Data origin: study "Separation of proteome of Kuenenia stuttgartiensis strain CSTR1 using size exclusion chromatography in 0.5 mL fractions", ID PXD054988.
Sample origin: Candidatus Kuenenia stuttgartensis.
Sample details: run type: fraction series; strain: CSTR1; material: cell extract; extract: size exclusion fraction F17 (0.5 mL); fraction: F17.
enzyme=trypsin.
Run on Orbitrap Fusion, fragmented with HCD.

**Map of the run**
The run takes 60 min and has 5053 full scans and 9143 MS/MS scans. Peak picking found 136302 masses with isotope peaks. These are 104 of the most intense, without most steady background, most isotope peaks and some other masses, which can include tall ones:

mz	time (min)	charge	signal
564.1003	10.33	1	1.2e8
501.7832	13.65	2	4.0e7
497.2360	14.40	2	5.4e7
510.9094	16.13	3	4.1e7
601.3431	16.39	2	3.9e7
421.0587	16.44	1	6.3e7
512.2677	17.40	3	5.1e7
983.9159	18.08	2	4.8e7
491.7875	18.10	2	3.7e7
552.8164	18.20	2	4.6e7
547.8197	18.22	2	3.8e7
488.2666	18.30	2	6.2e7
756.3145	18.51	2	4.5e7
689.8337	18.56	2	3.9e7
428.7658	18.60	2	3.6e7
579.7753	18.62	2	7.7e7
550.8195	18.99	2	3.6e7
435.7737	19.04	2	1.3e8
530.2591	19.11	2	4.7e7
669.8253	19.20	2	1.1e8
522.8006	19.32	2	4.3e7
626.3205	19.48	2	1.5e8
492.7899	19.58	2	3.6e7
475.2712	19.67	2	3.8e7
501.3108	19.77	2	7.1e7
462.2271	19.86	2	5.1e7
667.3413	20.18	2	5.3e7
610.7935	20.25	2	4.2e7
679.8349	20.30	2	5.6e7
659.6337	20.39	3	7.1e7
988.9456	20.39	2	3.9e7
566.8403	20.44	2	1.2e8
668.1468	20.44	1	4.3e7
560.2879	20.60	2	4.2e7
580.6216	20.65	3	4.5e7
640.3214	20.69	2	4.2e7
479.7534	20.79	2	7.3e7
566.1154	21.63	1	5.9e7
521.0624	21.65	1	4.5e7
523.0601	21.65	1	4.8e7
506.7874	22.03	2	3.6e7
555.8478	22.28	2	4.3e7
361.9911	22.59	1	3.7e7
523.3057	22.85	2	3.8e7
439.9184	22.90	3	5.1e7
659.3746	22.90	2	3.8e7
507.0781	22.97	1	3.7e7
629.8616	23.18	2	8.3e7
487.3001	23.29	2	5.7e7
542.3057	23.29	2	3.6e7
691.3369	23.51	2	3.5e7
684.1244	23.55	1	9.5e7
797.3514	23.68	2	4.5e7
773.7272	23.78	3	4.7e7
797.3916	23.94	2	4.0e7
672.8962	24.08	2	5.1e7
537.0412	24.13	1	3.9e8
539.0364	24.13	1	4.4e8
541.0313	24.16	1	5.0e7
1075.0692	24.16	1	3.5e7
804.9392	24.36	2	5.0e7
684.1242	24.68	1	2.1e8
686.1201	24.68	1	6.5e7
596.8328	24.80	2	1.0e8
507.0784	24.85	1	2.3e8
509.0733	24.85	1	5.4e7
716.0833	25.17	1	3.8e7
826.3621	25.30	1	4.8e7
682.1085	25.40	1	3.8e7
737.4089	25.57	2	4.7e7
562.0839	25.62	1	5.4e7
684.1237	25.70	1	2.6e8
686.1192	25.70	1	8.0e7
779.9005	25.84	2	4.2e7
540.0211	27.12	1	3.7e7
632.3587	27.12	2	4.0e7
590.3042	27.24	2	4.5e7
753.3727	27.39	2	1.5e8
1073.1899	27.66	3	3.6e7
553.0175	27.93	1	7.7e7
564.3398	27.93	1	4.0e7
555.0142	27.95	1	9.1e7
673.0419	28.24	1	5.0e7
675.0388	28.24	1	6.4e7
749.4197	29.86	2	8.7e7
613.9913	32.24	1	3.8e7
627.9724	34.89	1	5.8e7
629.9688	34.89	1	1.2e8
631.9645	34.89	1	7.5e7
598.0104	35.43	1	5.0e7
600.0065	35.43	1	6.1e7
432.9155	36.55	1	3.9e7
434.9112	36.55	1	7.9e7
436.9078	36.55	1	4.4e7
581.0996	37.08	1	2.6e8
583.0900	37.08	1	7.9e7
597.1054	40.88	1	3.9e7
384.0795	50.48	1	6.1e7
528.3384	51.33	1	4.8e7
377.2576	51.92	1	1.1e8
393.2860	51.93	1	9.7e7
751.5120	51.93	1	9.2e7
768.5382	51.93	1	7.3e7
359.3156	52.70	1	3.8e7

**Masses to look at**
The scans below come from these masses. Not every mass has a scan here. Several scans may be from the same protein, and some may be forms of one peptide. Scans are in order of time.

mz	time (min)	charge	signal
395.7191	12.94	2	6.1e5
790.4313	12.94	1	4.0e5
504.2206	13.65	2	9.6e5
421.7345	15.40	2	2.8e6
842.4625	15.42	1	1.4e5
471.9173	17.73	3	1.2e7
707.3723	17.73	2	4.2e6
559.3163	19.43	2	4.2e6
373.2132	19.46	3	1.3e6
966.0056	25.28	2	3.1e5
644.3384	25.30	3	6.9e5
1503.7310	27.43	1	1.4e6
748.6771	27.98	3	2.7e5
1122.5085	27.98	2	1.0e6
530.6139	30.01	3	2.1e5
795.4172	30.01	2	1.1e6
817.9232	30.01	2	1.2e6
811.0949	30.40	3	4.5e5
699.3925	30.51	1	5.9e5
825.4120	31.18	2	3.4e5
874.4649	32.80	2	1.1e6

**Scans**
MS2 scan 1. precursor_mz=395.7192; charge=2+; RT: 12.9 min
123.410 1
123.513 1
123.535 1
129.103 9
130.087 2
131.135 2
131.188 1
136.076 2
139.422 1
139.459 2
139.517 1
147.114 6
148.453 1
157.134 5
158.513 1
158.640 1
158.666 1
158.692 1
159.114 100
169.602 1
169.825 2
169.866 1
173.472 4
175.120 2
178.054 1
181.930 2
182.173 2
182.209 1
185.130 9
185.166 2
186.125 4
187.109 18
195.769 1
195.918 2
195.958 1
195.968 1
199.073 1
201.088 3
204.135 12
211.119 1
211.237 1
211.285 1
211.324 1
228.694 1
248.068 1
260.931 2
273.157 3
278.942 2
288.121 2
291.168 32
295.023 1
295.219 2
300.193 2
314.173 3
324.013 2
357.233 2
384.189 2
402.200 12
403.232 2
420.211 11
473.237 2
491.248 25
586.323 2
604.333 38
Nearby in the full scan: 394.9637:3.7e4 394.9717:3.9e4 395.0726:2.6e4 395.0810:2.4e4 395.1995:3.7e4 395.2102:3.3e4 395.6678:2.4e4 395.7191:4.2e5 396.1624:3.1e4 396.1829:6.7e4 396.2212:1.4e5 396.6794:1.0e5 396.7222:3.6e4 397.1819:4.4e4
Best candidate: SVLAESGK (confidence 0.99)
Protein: Putative acyl carrier protein (acpP, Q1Q2X6, Kuenenia stuttgartiensis)
Fragment matches: 147.114 y1, 204.135 y2, 291.168 y3, 420.211 y4, 491.248 y5, 604.333 y6, 187.109 b2, 300.193 b3, 129.103 y1-H2O, 130.087 y1-NH3, 186.125 y2-H2O, 273.157 y3-H2O, 402.200 y4-H2O, 473.237 y5-H2O, 586.323 y6-H2O, 159.114 a2, 157.134 internal LA-CO, 185.130 internal LA, 201.088 internal AE, 288.121 internal AES, 314.173 internal LAE

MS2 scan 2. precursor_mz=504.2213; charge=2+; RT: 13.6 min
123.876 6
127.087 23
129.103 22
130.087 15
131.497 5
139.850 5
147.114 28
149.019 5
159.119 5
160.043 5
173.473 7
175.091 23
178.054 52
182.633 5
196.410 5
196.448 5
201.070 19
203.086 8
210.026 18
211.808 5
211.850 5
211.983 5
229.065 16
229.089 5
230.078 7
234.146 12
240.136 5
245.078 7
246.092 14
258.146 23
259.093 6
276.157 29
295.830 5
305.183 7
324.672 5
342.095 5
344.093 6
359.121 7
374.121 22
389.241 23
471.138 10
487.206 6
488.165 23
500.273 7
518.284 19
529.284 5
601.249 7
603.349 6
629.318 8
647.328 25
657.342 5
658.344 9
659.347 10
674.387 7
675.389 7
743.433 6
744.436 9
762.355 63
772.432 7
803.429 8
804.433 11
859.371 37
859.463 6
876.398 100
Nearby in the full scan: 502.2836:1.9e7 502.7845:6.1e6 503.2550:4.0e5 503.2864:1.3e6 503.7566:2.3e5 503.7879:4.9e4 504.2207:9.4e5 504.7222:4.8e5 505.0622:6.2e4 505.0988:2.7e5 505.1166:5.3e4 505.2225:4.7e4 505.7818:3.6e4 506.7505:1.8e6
Best candidate: MNDEEIEK (confidence 0.99)
Protein: Putative acyl carrier protein (acpP, Q1Q2X6, Kuenenia stuttgartiensis)
Fragment matches: 147.114 y1, 276.157 y2, 389.241 y3, 518.284 y4, 647.328 y5, 762.355 y6, 876.398 y7, 246.092 b2, 129.103 y1-H2O, 130.087 y1-NH3, 258.146 y2-H2O, 500.273 y4-H2O, 629.318 y5-H2O, 859.371 y7-NH3, 229.065 b2-NH3, 344.093 b3-NH3, 230.078 internal ND, 245.078 internal DE, 259.093 internal EE, 359.121 internal NDE, 374.121 internal DEE, 487.206 internal DEEI, 488.165 internal NDEE

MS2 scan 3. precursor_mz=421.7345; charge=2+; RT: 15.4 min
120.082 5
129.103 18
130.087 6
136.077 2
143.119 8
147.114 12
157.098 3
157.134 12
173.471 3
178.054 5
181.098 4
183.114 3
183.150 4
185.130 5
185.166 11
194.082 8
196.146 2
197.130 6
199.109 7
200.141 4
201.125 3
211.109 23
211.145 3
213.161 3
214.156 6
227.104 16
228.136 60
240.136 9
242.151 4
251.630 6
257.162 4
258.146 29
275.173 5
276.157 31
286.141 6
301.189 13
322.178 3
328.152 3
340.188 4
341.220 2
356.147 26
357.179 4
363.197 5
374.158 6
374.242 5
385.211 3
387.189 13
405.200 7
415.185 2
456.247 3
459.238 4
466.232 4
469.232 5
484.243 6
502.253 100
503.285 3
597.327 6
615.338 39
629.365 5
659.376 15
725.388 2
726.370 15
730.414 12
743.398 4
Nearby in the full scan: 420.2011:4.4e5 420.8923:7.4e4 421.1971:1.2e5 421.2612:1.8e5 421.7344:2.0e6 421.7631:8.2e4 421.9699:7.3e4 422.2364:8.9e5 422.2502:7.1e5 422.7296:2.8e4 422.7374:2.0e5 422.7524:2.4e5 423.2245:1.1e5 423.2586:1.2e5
Best candidate: VQIPEEK (confidence 0.99)
Protein: Putative acyl carrier protein (acpP, Q1Q2X6, Kuenenia stuttgartiensis)
Fragment matches: 147.114 y1, 276.157 y2, 405.200 y3, 502.253 y4, 251.630 y4^2, 615.338 y5, 743.398 y6, 228.136 b2, 341.220 b3, 129.103 y1-H2O, 130.087 y1-NH3, 258.146 y2-H2O, 387.189 y3-H2O, 484.243 y4-H2O, 597.327 y5-H2O, 725.388 y6-H2O, 726.370 y6-NH3, 363.197 y6-H2O^2, 211.109 b2-NH3, 200.141 a2, 183.150 internal IP-CO, 199.109 internal PE-CO, 211.145 internal IP, 214.156 internal QI-CO, 227.104 internal PE, 242.151 internal QI, 322.178 internal IPE-H2O, 340.188 internal IPE, 356.147 internal PEE, 469.232 internal IPEE

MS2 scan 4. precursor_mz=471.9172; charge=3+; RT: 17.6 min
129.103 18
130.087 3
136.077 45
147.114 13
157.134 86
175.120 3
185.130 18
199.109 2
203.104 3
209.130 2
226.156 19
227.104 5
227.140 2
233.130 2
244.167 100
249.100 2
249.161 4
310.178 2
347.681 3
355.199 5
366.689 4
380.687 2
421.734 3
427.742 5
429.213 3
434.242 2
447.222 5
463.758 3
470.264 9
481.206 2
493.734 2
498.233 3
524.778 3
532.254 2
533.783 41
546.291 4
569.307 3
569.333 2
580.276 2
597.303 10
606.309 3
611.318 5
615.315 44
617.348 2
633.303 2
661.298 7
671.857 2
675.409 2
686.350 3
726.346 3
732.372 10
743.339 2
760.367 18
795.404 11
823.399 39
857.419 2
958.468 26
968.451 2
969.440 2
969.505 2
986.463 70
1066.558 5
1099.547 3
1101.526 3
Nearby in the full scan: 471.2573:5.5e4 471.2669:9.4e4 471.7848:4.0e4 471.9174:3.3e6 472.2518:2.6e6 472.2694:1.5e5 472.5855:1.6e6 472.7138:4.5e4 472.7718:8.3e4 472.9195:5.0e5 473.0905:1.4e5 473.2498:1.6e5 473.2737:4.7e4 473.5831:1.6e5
Best candidate: AIYPDREVPEPK (confidence 0.99)
Protein: Hemerythrin HHE cation binding domain protein (KsCSTR_40340, Q1Q7N9, Kuenenia stuttgartiensis)
Fragment matches: 147.114 y1, 244.167 y2, 470.264 y4, 569.333 y5, 427.742 y7^2, 969.505 y8, 1066.558 y9, 533.783 y9^2, 615.315 y10^2, 671.857 y11^2, 185.130 b2, 129.103 y1-H2O, 130.087 y1-NH3, 226.156 y2-H2O, 227.140 y2-NH3, 355.199 y3-H2O, 524.778 y9-H2O^2, 606.309 y10-H2O^2, 157.134 a2, 199.109 internal PE-CO, 227.104 internal PE, 498.233 internal PDRE, 532.254 internal YPDR, 597.303 internal PDREV, 136.077 imm. Y

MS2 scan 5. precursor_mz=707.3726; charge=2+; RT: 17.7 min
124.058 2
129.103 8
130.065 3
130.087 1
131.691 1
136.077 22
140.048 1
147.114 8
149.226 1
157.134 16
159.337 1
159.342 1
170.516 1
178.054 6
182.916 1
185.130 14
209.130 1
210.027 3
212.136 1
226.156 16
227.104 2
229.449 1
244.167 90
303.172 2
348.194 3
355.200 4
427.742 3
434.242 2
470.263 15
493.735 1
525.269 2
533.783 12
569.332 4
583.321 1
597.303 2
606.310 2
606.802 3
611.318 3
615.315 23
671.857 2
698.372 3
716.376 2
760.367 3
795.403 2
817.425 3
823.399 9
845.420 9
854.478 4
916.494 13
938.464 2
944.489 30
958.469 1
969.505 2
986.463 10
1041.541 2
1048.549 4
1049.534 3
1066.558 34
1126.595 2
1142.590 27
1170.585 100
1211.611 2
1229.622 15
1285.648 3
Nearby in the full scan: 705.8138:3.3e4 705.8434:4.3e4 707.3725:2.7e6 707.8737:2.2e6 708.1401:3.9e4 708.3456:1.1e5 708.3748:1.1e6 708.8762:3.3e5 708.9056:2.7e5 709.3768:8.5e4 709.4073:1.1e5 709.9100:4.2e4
The same neutral mass as scan 4, in a different charge state and at about the same time. The peaks in common include that scan's y4, y5, y7^2, y8, y9, y9^2, y10^2 and y11^2.
Best candidate: AIYPDREVPEPK (confidence 0.99)
Protein: Hemerythrin HHE cation binding domain protein (KsCSTR_40340, Q1Q7N9, Kuenenia stuttgartiensis)
Fragment matches: 147.114 y1, 244.167 y2, 470.263 y4, 569.332 y5, 698.372 y6, 854.478 y7, 427.742 y7^2, 969.505 y8, 1066.558 y9, 533.783 y9^2, 1229.622 y10, 615.315 y10^2, 671.857 y11^2, 185.130 b2, 348.194 b3, 716.376 b6, 845.420 b7, 944.489 b8, 1041.541 b9, 1170.585 b10, 129.103 y1-H2O, 130.087 y1-NH3, 226.156 y2-H2O, 355.200 y3-H2O, 1048.549 y9-H2O, 1049.534 y9-NH3, 525.269 y9-NH3^2, 1211.611 y10-H2O, 606.310 y10-H2O^2, 606.802 y10-NH3^2, 157.134 a2, 817.425 a7, 916.494 a8, 1142.590 a10, 227.104 internal PE, 597.303 internal PDREV, 136.077 imm. Y

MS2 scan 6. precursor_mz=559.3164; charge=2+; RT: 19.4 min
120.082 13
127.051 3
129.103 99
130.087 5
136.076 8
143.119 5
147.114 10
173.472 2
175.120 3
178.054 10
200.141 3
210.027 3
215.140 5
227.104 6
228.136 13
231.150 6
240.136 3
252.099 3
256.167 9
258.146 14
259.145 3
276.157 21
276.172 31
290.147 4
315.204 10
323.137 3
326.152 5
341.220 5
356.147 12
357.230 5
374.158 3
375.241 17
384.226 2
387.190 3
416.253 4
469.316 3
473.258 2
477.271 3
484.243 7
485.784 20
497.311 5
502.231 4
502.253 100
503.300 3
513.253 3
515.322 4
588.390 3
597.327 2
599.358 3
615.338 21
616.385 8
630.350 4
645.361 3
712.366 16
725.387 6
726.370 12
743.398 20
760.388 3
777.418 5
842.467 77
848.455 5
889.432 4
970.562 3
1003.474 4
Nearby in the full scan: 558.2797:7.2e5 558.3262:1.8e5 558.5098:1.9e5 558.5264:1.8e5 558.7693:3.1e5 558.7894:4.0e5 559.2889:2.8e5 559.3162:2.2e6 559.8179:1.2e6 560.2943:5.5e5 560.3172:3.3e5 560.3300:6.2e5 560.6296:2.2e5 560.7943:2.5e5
Compared with scan 3, the neutral mass is about 275.16 Da heavier. Recurring here: that scan's y1, y2, y4, y5 and y6. Shifted by that mass: that scan's b2 to 503.300 (b4 here), b3 to 616.385 (b5 here).
Best candidate: FKVQIPEEK (confidence 0.99)
Protein: Putative acyl carrier protein (acpP, Q1Q2X6, Kuenenia stuttgartiensis)
Fragment matches: 147.114 y1, 276.157 y2, 502.253 y4, 615.338 y5, 743.398 y6, 970.562 y8, 485.784 y8^2, 276.172 b2, 375.241 b3, 503.300 b4, 616.385 b5, 129.103 y1-H2O, 130.087 y1-NH3, 258.146 y2-H2O, 387.190 y3-H2O, 484.243 y4-H2O, 597.327 y5-H2O, 725.387 y6-H2O, 726.370 y6-NH3, 477.271 y8-NH3^2, 259.145 b2-NH3, 357.230 b3-H2O, 599.358 b5-NH3, 588.390 a5, 200.141 internal VQ-CO, 227.104 internal PE, 228.136 internal VQ, 341.220 internal VQI, 356.147 internal PEE, 469.316 internal KVQI, 120.082 imm. F

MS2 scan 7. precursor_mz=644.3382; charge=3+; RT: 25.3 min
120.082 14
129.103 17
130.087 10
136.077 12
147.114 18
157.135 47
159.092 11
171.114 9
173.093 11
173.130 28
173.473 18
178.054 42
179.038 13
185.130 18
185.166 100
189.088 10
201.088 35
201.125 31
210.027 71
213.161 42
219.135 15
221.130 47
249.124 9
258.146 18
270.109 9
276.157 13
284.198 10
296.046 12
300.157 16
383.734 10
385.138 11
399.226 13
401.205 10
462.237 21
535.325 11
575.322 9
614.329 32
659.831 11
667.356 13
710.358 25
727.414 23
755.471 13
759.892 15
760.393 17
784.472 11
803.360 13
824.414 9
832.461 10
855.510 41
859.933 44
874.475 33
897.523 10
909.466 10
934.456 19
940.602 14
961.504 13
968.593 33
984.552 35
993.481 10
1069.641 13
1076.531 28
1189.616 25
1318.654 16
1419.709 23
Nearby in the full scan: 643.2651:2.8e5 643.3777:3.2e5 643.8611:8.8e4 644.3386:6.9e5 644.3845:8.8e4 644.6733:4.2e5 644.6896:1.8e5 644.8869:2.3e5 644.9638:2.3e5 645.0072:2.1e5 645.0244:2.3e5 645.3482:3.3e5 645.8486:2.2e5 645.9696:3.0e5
Best candidate: IVAEVTELDEKEIWEK (confidence 0.99)
Protein: Putative acyl carrier protein (acpP, Q1Q2X6, Kuenenia stuttgartiensis)
Fragment matches: 147.114 y1, 276.157 y2, 462.237 y3, 575.322 y4, 832.461 y6, 961.504 y7, 1076.531 y8, 1189.616 y9, 1318.654 y10, 659.831 y10^2, 1419.709 y11, 710.358 y11^2, 759.892 y12^2, 824.414 y13^2, 859.933 y14^2, 909.466 y15^2, 213.161 b2, 284.198 b3, 614.329 b11^2, 129.103 y1-H2O, 130.087 y1-NH3, 258.146 y2-H2O, 185.166 a2, 300.157 internal VAE, 399.226 internal VAEV, 401.205 internal AEVT, 159.092 imm. W, 760.393 y12^2 M+1

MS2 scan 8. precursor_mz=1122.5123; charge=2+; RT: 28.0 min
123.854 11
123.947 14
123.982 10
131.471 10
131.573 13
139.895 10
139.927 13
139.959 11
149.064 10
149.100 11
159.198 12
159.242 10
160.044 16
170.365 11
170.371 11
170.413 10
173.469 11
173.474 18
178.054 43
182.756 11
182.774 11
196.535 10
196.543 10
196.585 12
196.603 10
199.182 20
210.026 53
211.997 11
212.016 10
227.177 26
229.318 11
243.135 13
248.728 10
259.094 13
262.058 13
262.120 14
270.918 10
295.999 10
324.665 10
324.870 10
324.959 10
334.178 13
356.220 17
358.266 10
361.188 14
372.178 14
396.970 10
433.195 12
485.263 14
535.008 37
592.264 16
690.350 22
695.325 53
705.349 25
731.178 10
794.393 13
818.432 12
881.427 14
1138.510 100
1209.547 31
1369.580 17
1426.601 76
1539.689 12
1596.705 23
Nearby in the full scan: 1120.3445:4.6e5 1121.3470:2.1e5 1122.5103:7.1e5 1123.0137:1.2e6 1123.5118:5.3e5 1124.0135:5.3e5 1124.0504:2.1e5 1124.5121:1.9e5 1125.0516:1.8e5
Best candidate: ILEEYGIGC[Carbamidomethyl]APC[Carbamidomethyl]SVGSC[Carbamidomethyl]LMK (confidence 0.99)
Protein: Hemerythrin HHE cation binding domain protein (KsCSTR_40340, Q1Q7N9, Kuenenia stuttgartiensis)
Fragment matches: 695.325 y6, 794.393 y7, 881.427 y8, 1138.510 y10, 1209.547 y11, 1369.580 y12, 1426.601 y13, 1539.689 y14, 1596.705 y15, 227.177 b2, 356.220 b3, 485.263 b4, 705.349 b6, 818.432 b7, 199.182 a2, 243.135 internal LE, 259.094 internal EE, 334.178 internal YGI, 372.178 internal LEE

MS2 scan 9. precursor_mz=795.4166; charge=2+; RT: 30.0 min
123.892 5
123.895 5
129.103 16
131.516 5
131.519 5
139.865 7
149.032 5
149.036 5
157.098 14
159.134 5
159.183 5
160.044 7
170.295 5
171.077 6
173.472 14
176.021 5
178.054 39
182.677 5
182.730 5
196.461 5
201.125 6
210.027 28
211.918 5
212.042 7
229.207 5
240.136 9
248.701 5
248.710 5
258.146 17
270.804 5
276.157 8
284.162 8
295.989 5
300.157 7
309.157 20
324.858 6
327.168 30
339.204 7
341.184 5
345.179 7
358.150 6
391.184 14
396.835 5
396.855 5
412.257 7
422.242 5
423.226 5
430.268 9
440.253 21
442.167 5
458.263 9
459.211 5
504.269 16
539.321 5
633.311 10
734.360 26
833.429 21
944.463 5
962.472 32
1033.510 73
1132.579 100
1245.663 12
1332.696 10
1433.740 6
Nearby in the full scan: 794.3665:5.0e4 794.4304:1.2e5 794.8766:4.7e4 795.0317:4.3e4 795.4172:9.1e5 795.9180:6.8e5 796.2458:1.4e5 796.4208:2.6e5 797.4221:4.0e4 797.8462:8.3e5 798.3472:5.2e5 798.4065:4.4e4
Best candidate: GVTSIVAEVTELDEK (confidence 0.99)
Protein: Putative acyl carrier protein (acpP, Q1Q2X6, Kuenenia stuttgartiensis)
Fragment matches: 276.157 y2, 391.184 y3, 504.269 y4, 633.311 y5, 734.360 y6, 833.429 y7, 962.472 y8, 1033.510 y9, 1132.579 y10, 1245.663 y11, 1332.696 y12, 1433.740 y13, 157.098 b2, 258.146 b3, 345.179 b4, 458.263 b5, 944.463 y8-H2O, 240.136 b3-H2O, 327.168 b4-H2O, 440.253 b5-H2O, 539.321 b6-H2O, 129.103 a2, 430.268 a5, 201.125 internal VT, 300.157 internal VAE, 459.211 internal EVTE

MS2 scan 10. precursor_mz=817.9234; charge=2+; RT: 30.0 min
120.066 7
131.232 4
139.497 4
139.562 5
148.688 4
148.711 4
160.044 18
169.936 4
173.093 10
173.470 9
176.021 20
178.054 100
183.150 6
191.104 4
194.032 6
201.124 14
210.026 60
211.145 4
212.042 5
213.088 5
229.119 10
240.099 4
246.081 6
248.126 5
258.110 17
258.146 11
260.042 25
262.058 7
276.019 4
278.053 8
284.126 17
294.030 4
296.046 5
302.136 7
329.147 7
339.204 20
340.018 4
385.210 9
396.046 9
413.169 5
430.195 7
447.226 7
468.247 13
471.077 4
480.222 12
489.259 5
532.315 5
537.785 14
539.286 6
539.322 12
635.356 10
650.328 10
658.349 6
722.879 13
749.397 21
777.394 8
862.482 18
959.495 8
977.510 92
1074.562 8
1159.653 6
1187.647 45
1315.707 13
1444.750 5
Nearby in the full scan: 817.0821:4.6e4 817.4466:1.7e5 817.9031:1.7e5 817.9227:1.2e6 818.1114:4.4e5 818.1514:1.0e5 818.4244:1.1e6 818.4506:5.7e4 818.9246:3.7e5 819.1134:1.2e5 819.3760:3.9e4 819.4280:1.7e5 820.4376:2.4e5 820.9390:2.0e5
Best candidate: DIVGIHNLDPLQEAT (confidence 0.99)
Protein: Hemerythrin HHE cation binding domain protein (KsCSTR_40340, Q1Q7N9, Kuenenia stuttgartiensis)
Fragment matches: 120.066 y1, 191.104 y2, 658.349 y6, 229.119 b2, 385.210 b4, 635.356 b6, 749.397 b7, 862.482 b8, 977.510 b9, 489.259 b9^2, 1074.562 b10, 537.785 b10^2, 1187.647 b11, 1315.707 b12, 1444.750 b13, 722.879 b13^2, 173.093 y2-H2O, 302.136 y3-H2O, 430.195 y4-H2O, 959.495 b9-H2O, 201.124 a2, 1159.653 a11, 329.147 internal QEA, 339.204 internal PLQ, 468.247 internal PLQE, 480.222 internal HNLD, 539.286 internal PLQEA

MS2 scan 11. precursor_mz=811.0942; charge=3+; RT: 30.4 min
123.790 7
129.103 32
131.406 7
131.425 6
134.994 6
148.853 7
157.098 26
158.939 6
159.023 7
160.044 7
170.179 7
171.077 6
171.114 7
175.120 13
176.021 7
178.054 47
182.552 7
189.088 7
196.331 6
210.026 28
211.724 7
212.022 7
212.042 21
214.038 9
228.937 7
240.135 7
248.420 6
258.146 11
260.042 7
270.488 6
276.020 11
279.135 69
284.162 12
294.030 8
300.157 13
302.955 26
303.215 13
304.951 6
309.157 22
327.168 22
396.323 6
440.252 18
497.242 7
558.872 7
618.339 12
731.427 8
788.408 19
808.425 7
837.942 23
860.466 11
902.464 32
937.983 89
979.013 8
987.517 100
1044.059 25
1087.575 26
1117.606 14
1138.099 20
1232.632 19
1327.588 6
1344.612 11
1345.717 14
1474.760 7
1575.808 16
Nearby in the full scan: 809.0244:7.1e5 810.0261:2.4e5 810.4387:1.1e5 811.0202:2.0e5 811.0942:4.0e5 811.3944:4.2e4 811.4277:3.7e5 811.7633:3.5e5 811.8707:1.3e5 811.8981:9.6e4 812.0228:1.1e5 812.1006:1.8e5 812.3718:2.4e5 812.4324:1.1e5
Against scan 9, this peptide measures about 841.44 Da heavier. Shared peaks include scan 9's b2 and b3. Shifted by that mass: that scan's y2 to 1117.606 (y8 here), y3 to 1232.632 (y9 here), y4 to 1345.717 (y10 here), y5 to 1474.760 (y11 here), y6 to 1575.808 (y12 here).
Best candidate: GVTSIVAEVTELDEKEIWEKR (confidence 0.99)
Protein: Putative acyl carrier protein (acpP, Q1Q2X6, Kuenenia stuttgartiensis)
Fragment matches: 175.120 y1, 303.215 y2, 618.339 y4, 731.427 y5, 860.466 y6, 1117.606 y8, 1232.632 y9, 1345.717 y10, 1474.760 y11, 1575.808 y12, 788.408 y12^2, 837.942 y13^2, 902.464 y14^2, 937.983 y15^2, 987.517 y16^2, 1044.059 y17^2, 1087.575 y18^2, 1138.099 y19^2, 157.098 b2, 258.146 b3, 240.135 b3-H2O, 327.168 b4-H2O, 440.252 b5-H2O, 129.103 a2, 171.077 internal TS-H2O, 171.114 internal VA, 189.088 internal TS, 300.157 internal VAE

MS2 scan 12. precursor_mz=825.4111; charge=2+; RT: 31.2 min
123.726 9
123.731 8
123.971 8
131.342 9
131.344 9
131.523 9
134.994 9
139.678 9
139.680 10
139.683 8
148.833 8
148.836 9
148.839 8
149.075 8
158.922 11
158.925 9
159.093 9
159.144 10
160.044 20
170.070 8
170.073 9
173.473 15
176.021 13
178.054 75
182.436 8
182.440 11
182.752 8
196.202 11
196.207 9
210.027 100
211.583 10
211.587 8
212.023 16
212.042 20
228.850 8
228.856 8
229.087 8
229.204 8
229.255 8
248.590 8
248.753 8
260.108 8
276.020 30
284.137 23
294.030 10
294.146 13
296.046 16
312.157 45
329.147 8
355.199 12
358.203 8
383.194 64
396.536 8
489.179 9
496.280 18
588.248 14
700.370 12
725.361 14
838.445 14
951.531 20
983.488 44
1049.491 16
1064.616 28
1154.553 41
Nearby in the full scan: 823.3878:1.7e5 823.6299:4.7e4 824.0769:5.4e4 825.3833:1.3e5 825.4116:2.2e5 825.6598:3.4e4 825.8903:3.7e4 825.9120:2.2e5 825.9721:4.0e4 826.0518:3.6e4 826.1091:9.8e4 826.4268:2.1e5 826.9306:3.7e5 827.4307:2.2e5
Best candidate: unassigned

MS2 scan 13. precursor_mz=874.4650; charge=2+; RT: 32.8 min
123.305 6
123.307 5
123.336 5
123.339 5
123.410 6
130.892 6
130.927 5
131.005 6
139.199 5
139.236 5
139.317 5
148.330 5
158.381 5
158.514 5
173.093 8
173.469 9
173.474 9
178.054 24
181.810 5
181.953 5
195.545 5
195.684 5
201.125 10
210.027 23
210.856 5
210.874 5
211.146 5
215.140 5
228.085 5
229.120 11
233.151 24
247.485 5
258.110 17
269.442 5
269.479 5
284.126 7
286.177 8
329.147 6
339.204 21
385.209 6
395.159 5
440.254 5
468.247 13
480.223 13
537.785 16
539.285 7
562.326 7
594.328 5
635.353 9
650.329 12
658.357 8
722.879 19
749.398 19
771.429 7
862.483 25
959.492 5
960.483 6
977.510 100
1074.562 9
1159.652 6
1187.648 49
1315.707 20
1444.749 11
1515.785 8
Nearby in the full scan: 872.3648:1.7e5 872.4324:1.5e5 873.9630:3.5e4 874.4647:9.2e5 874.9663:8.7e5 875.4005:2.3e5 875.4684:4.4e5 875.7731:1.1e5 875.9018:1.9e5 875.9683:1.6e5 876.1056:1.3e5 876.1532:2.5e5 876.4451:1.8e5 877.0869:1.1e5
Compared with scan 10, this peptide measures about 113.08 Da heavier. Recurring here: that scan's b8, b9, b10, b10^2, b11, b12, b13 and b13^2. Moved by the same mass: that scan's y1 to 233.151 (y2 here), y6 to 771.429 (y7 here).
Best candidate: DIVGIHNLDPLQEATL (confidence 0.99)
Protein: Hemerythrin HHE cation binding domain protein (KsCSTR_40340, Q1Q7N9, Kuenenia stuttgartiensis)
Fragment matches: 233.151 y2, 771.429 y7, 229.120 b2, 385.209 b4, 635.353 b6, 749.398 b7, 862.483 b8, 977.510 b9, 1074.562 b10, 537.785 b10^2, 1187.648 b11, 594.328 b11^2, 1315.707 b12, 658.357 b12^2, 1444.749 b13, 722.879 b13^2, 1515.785 b14, 215.140 y2-H2O, 286.177 y3-H2O, 959.492 b9-H2O, 960.483 b9-NH3, 201.125 a2, 1159.652 a11, 173.093 internal AT, 211.146 internal PL, 258.110 internal QE, 329.147 internal QEA, 339.204 internal PLQ, 468.247 internal PLQE, 480.223 internal HNLD, 539.285 internal PLQEA

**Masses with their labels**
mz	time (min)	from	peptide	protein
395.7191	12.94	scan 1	SVLAESGK	acpP
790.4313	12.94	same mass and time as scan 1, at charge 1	SVLAESGK	acpP
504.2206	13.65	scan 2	MNDEEIEK	acpP
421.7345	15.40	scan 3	VQIPEEK	acpP
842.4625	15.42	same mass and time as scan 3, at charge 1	VQIPEEK	acpP
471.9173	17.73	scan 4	AIYPDREVPEPK	Hemerythrin HHE cation binding domain protein (Q1Q7N9)
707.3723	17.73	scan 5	AIYPDREVPEPK	Hemerythrin HHE cation binding domain protein (Q1Q7N9)
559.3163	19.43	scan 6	FKVQIPEEK	acpP
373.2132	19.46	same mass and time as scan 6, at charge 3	FKVQIPEEK	acpP
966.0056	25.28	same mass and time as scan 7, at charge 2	IVAEVTELDEKEIWEK	acpP
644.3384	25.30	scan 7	IVAEVTELDEKEIWEK	acpP
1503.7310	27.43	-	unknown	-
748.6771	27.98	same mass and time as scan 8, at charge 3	ILEEYGIGC[Carbamidomethyl]APC[Carbamidomethyl]SVGSC[Carbamidomethyl]LMK	Hemerythrin HHE cation binding domain protein (Q1Q7N9)
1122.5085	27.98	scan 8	ILEEYGIGC[Carbamidomethyl]APC[Carbamidomethyl]SVGSC[Carbamidomethyl]LMK	Hemerythrin HHE cation binding domain protein (Q1Q7N9)
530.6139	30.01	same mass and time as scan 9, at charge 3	GVTSIVAEVTELDEK	acpP
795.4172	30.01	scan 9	GVTSIVAEVTELDEK	acpP
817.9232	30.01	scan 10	DIVGIHNLDPLQEAT	Hemerythrin HHE cation binding domain protein (Q1Q7N9)
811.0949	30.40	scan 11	GVTSIVAEVTELDEKEIWEKR	acpP
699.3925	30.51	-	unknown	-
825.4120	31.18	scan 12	unknown	-
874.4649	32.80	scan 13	DIVGIHNLDPLQEATL	Hemerythrin HHE cation binding domain protein (Q1Q7N9)

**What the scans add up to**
- Scans 1, 2, 3, 6, 7, 9 and 11: 7 peptides of Putative acyl carrier protein (acpP, Q1Q2X6, Kuenenia stuttgartiensis). These scans cover residues 1-29, 55-63 and 79-86 of its 86 residues.
- Scans 4, 5, 8, 10 and 13: 4 peptides of Hemerythrin HHE cation binding domain protein (KsCSTR_40340, Q1Q7N9, Kuenenia stuttgartiensis). These scans cover residues 22-57 and 64-75 of its 265 residues.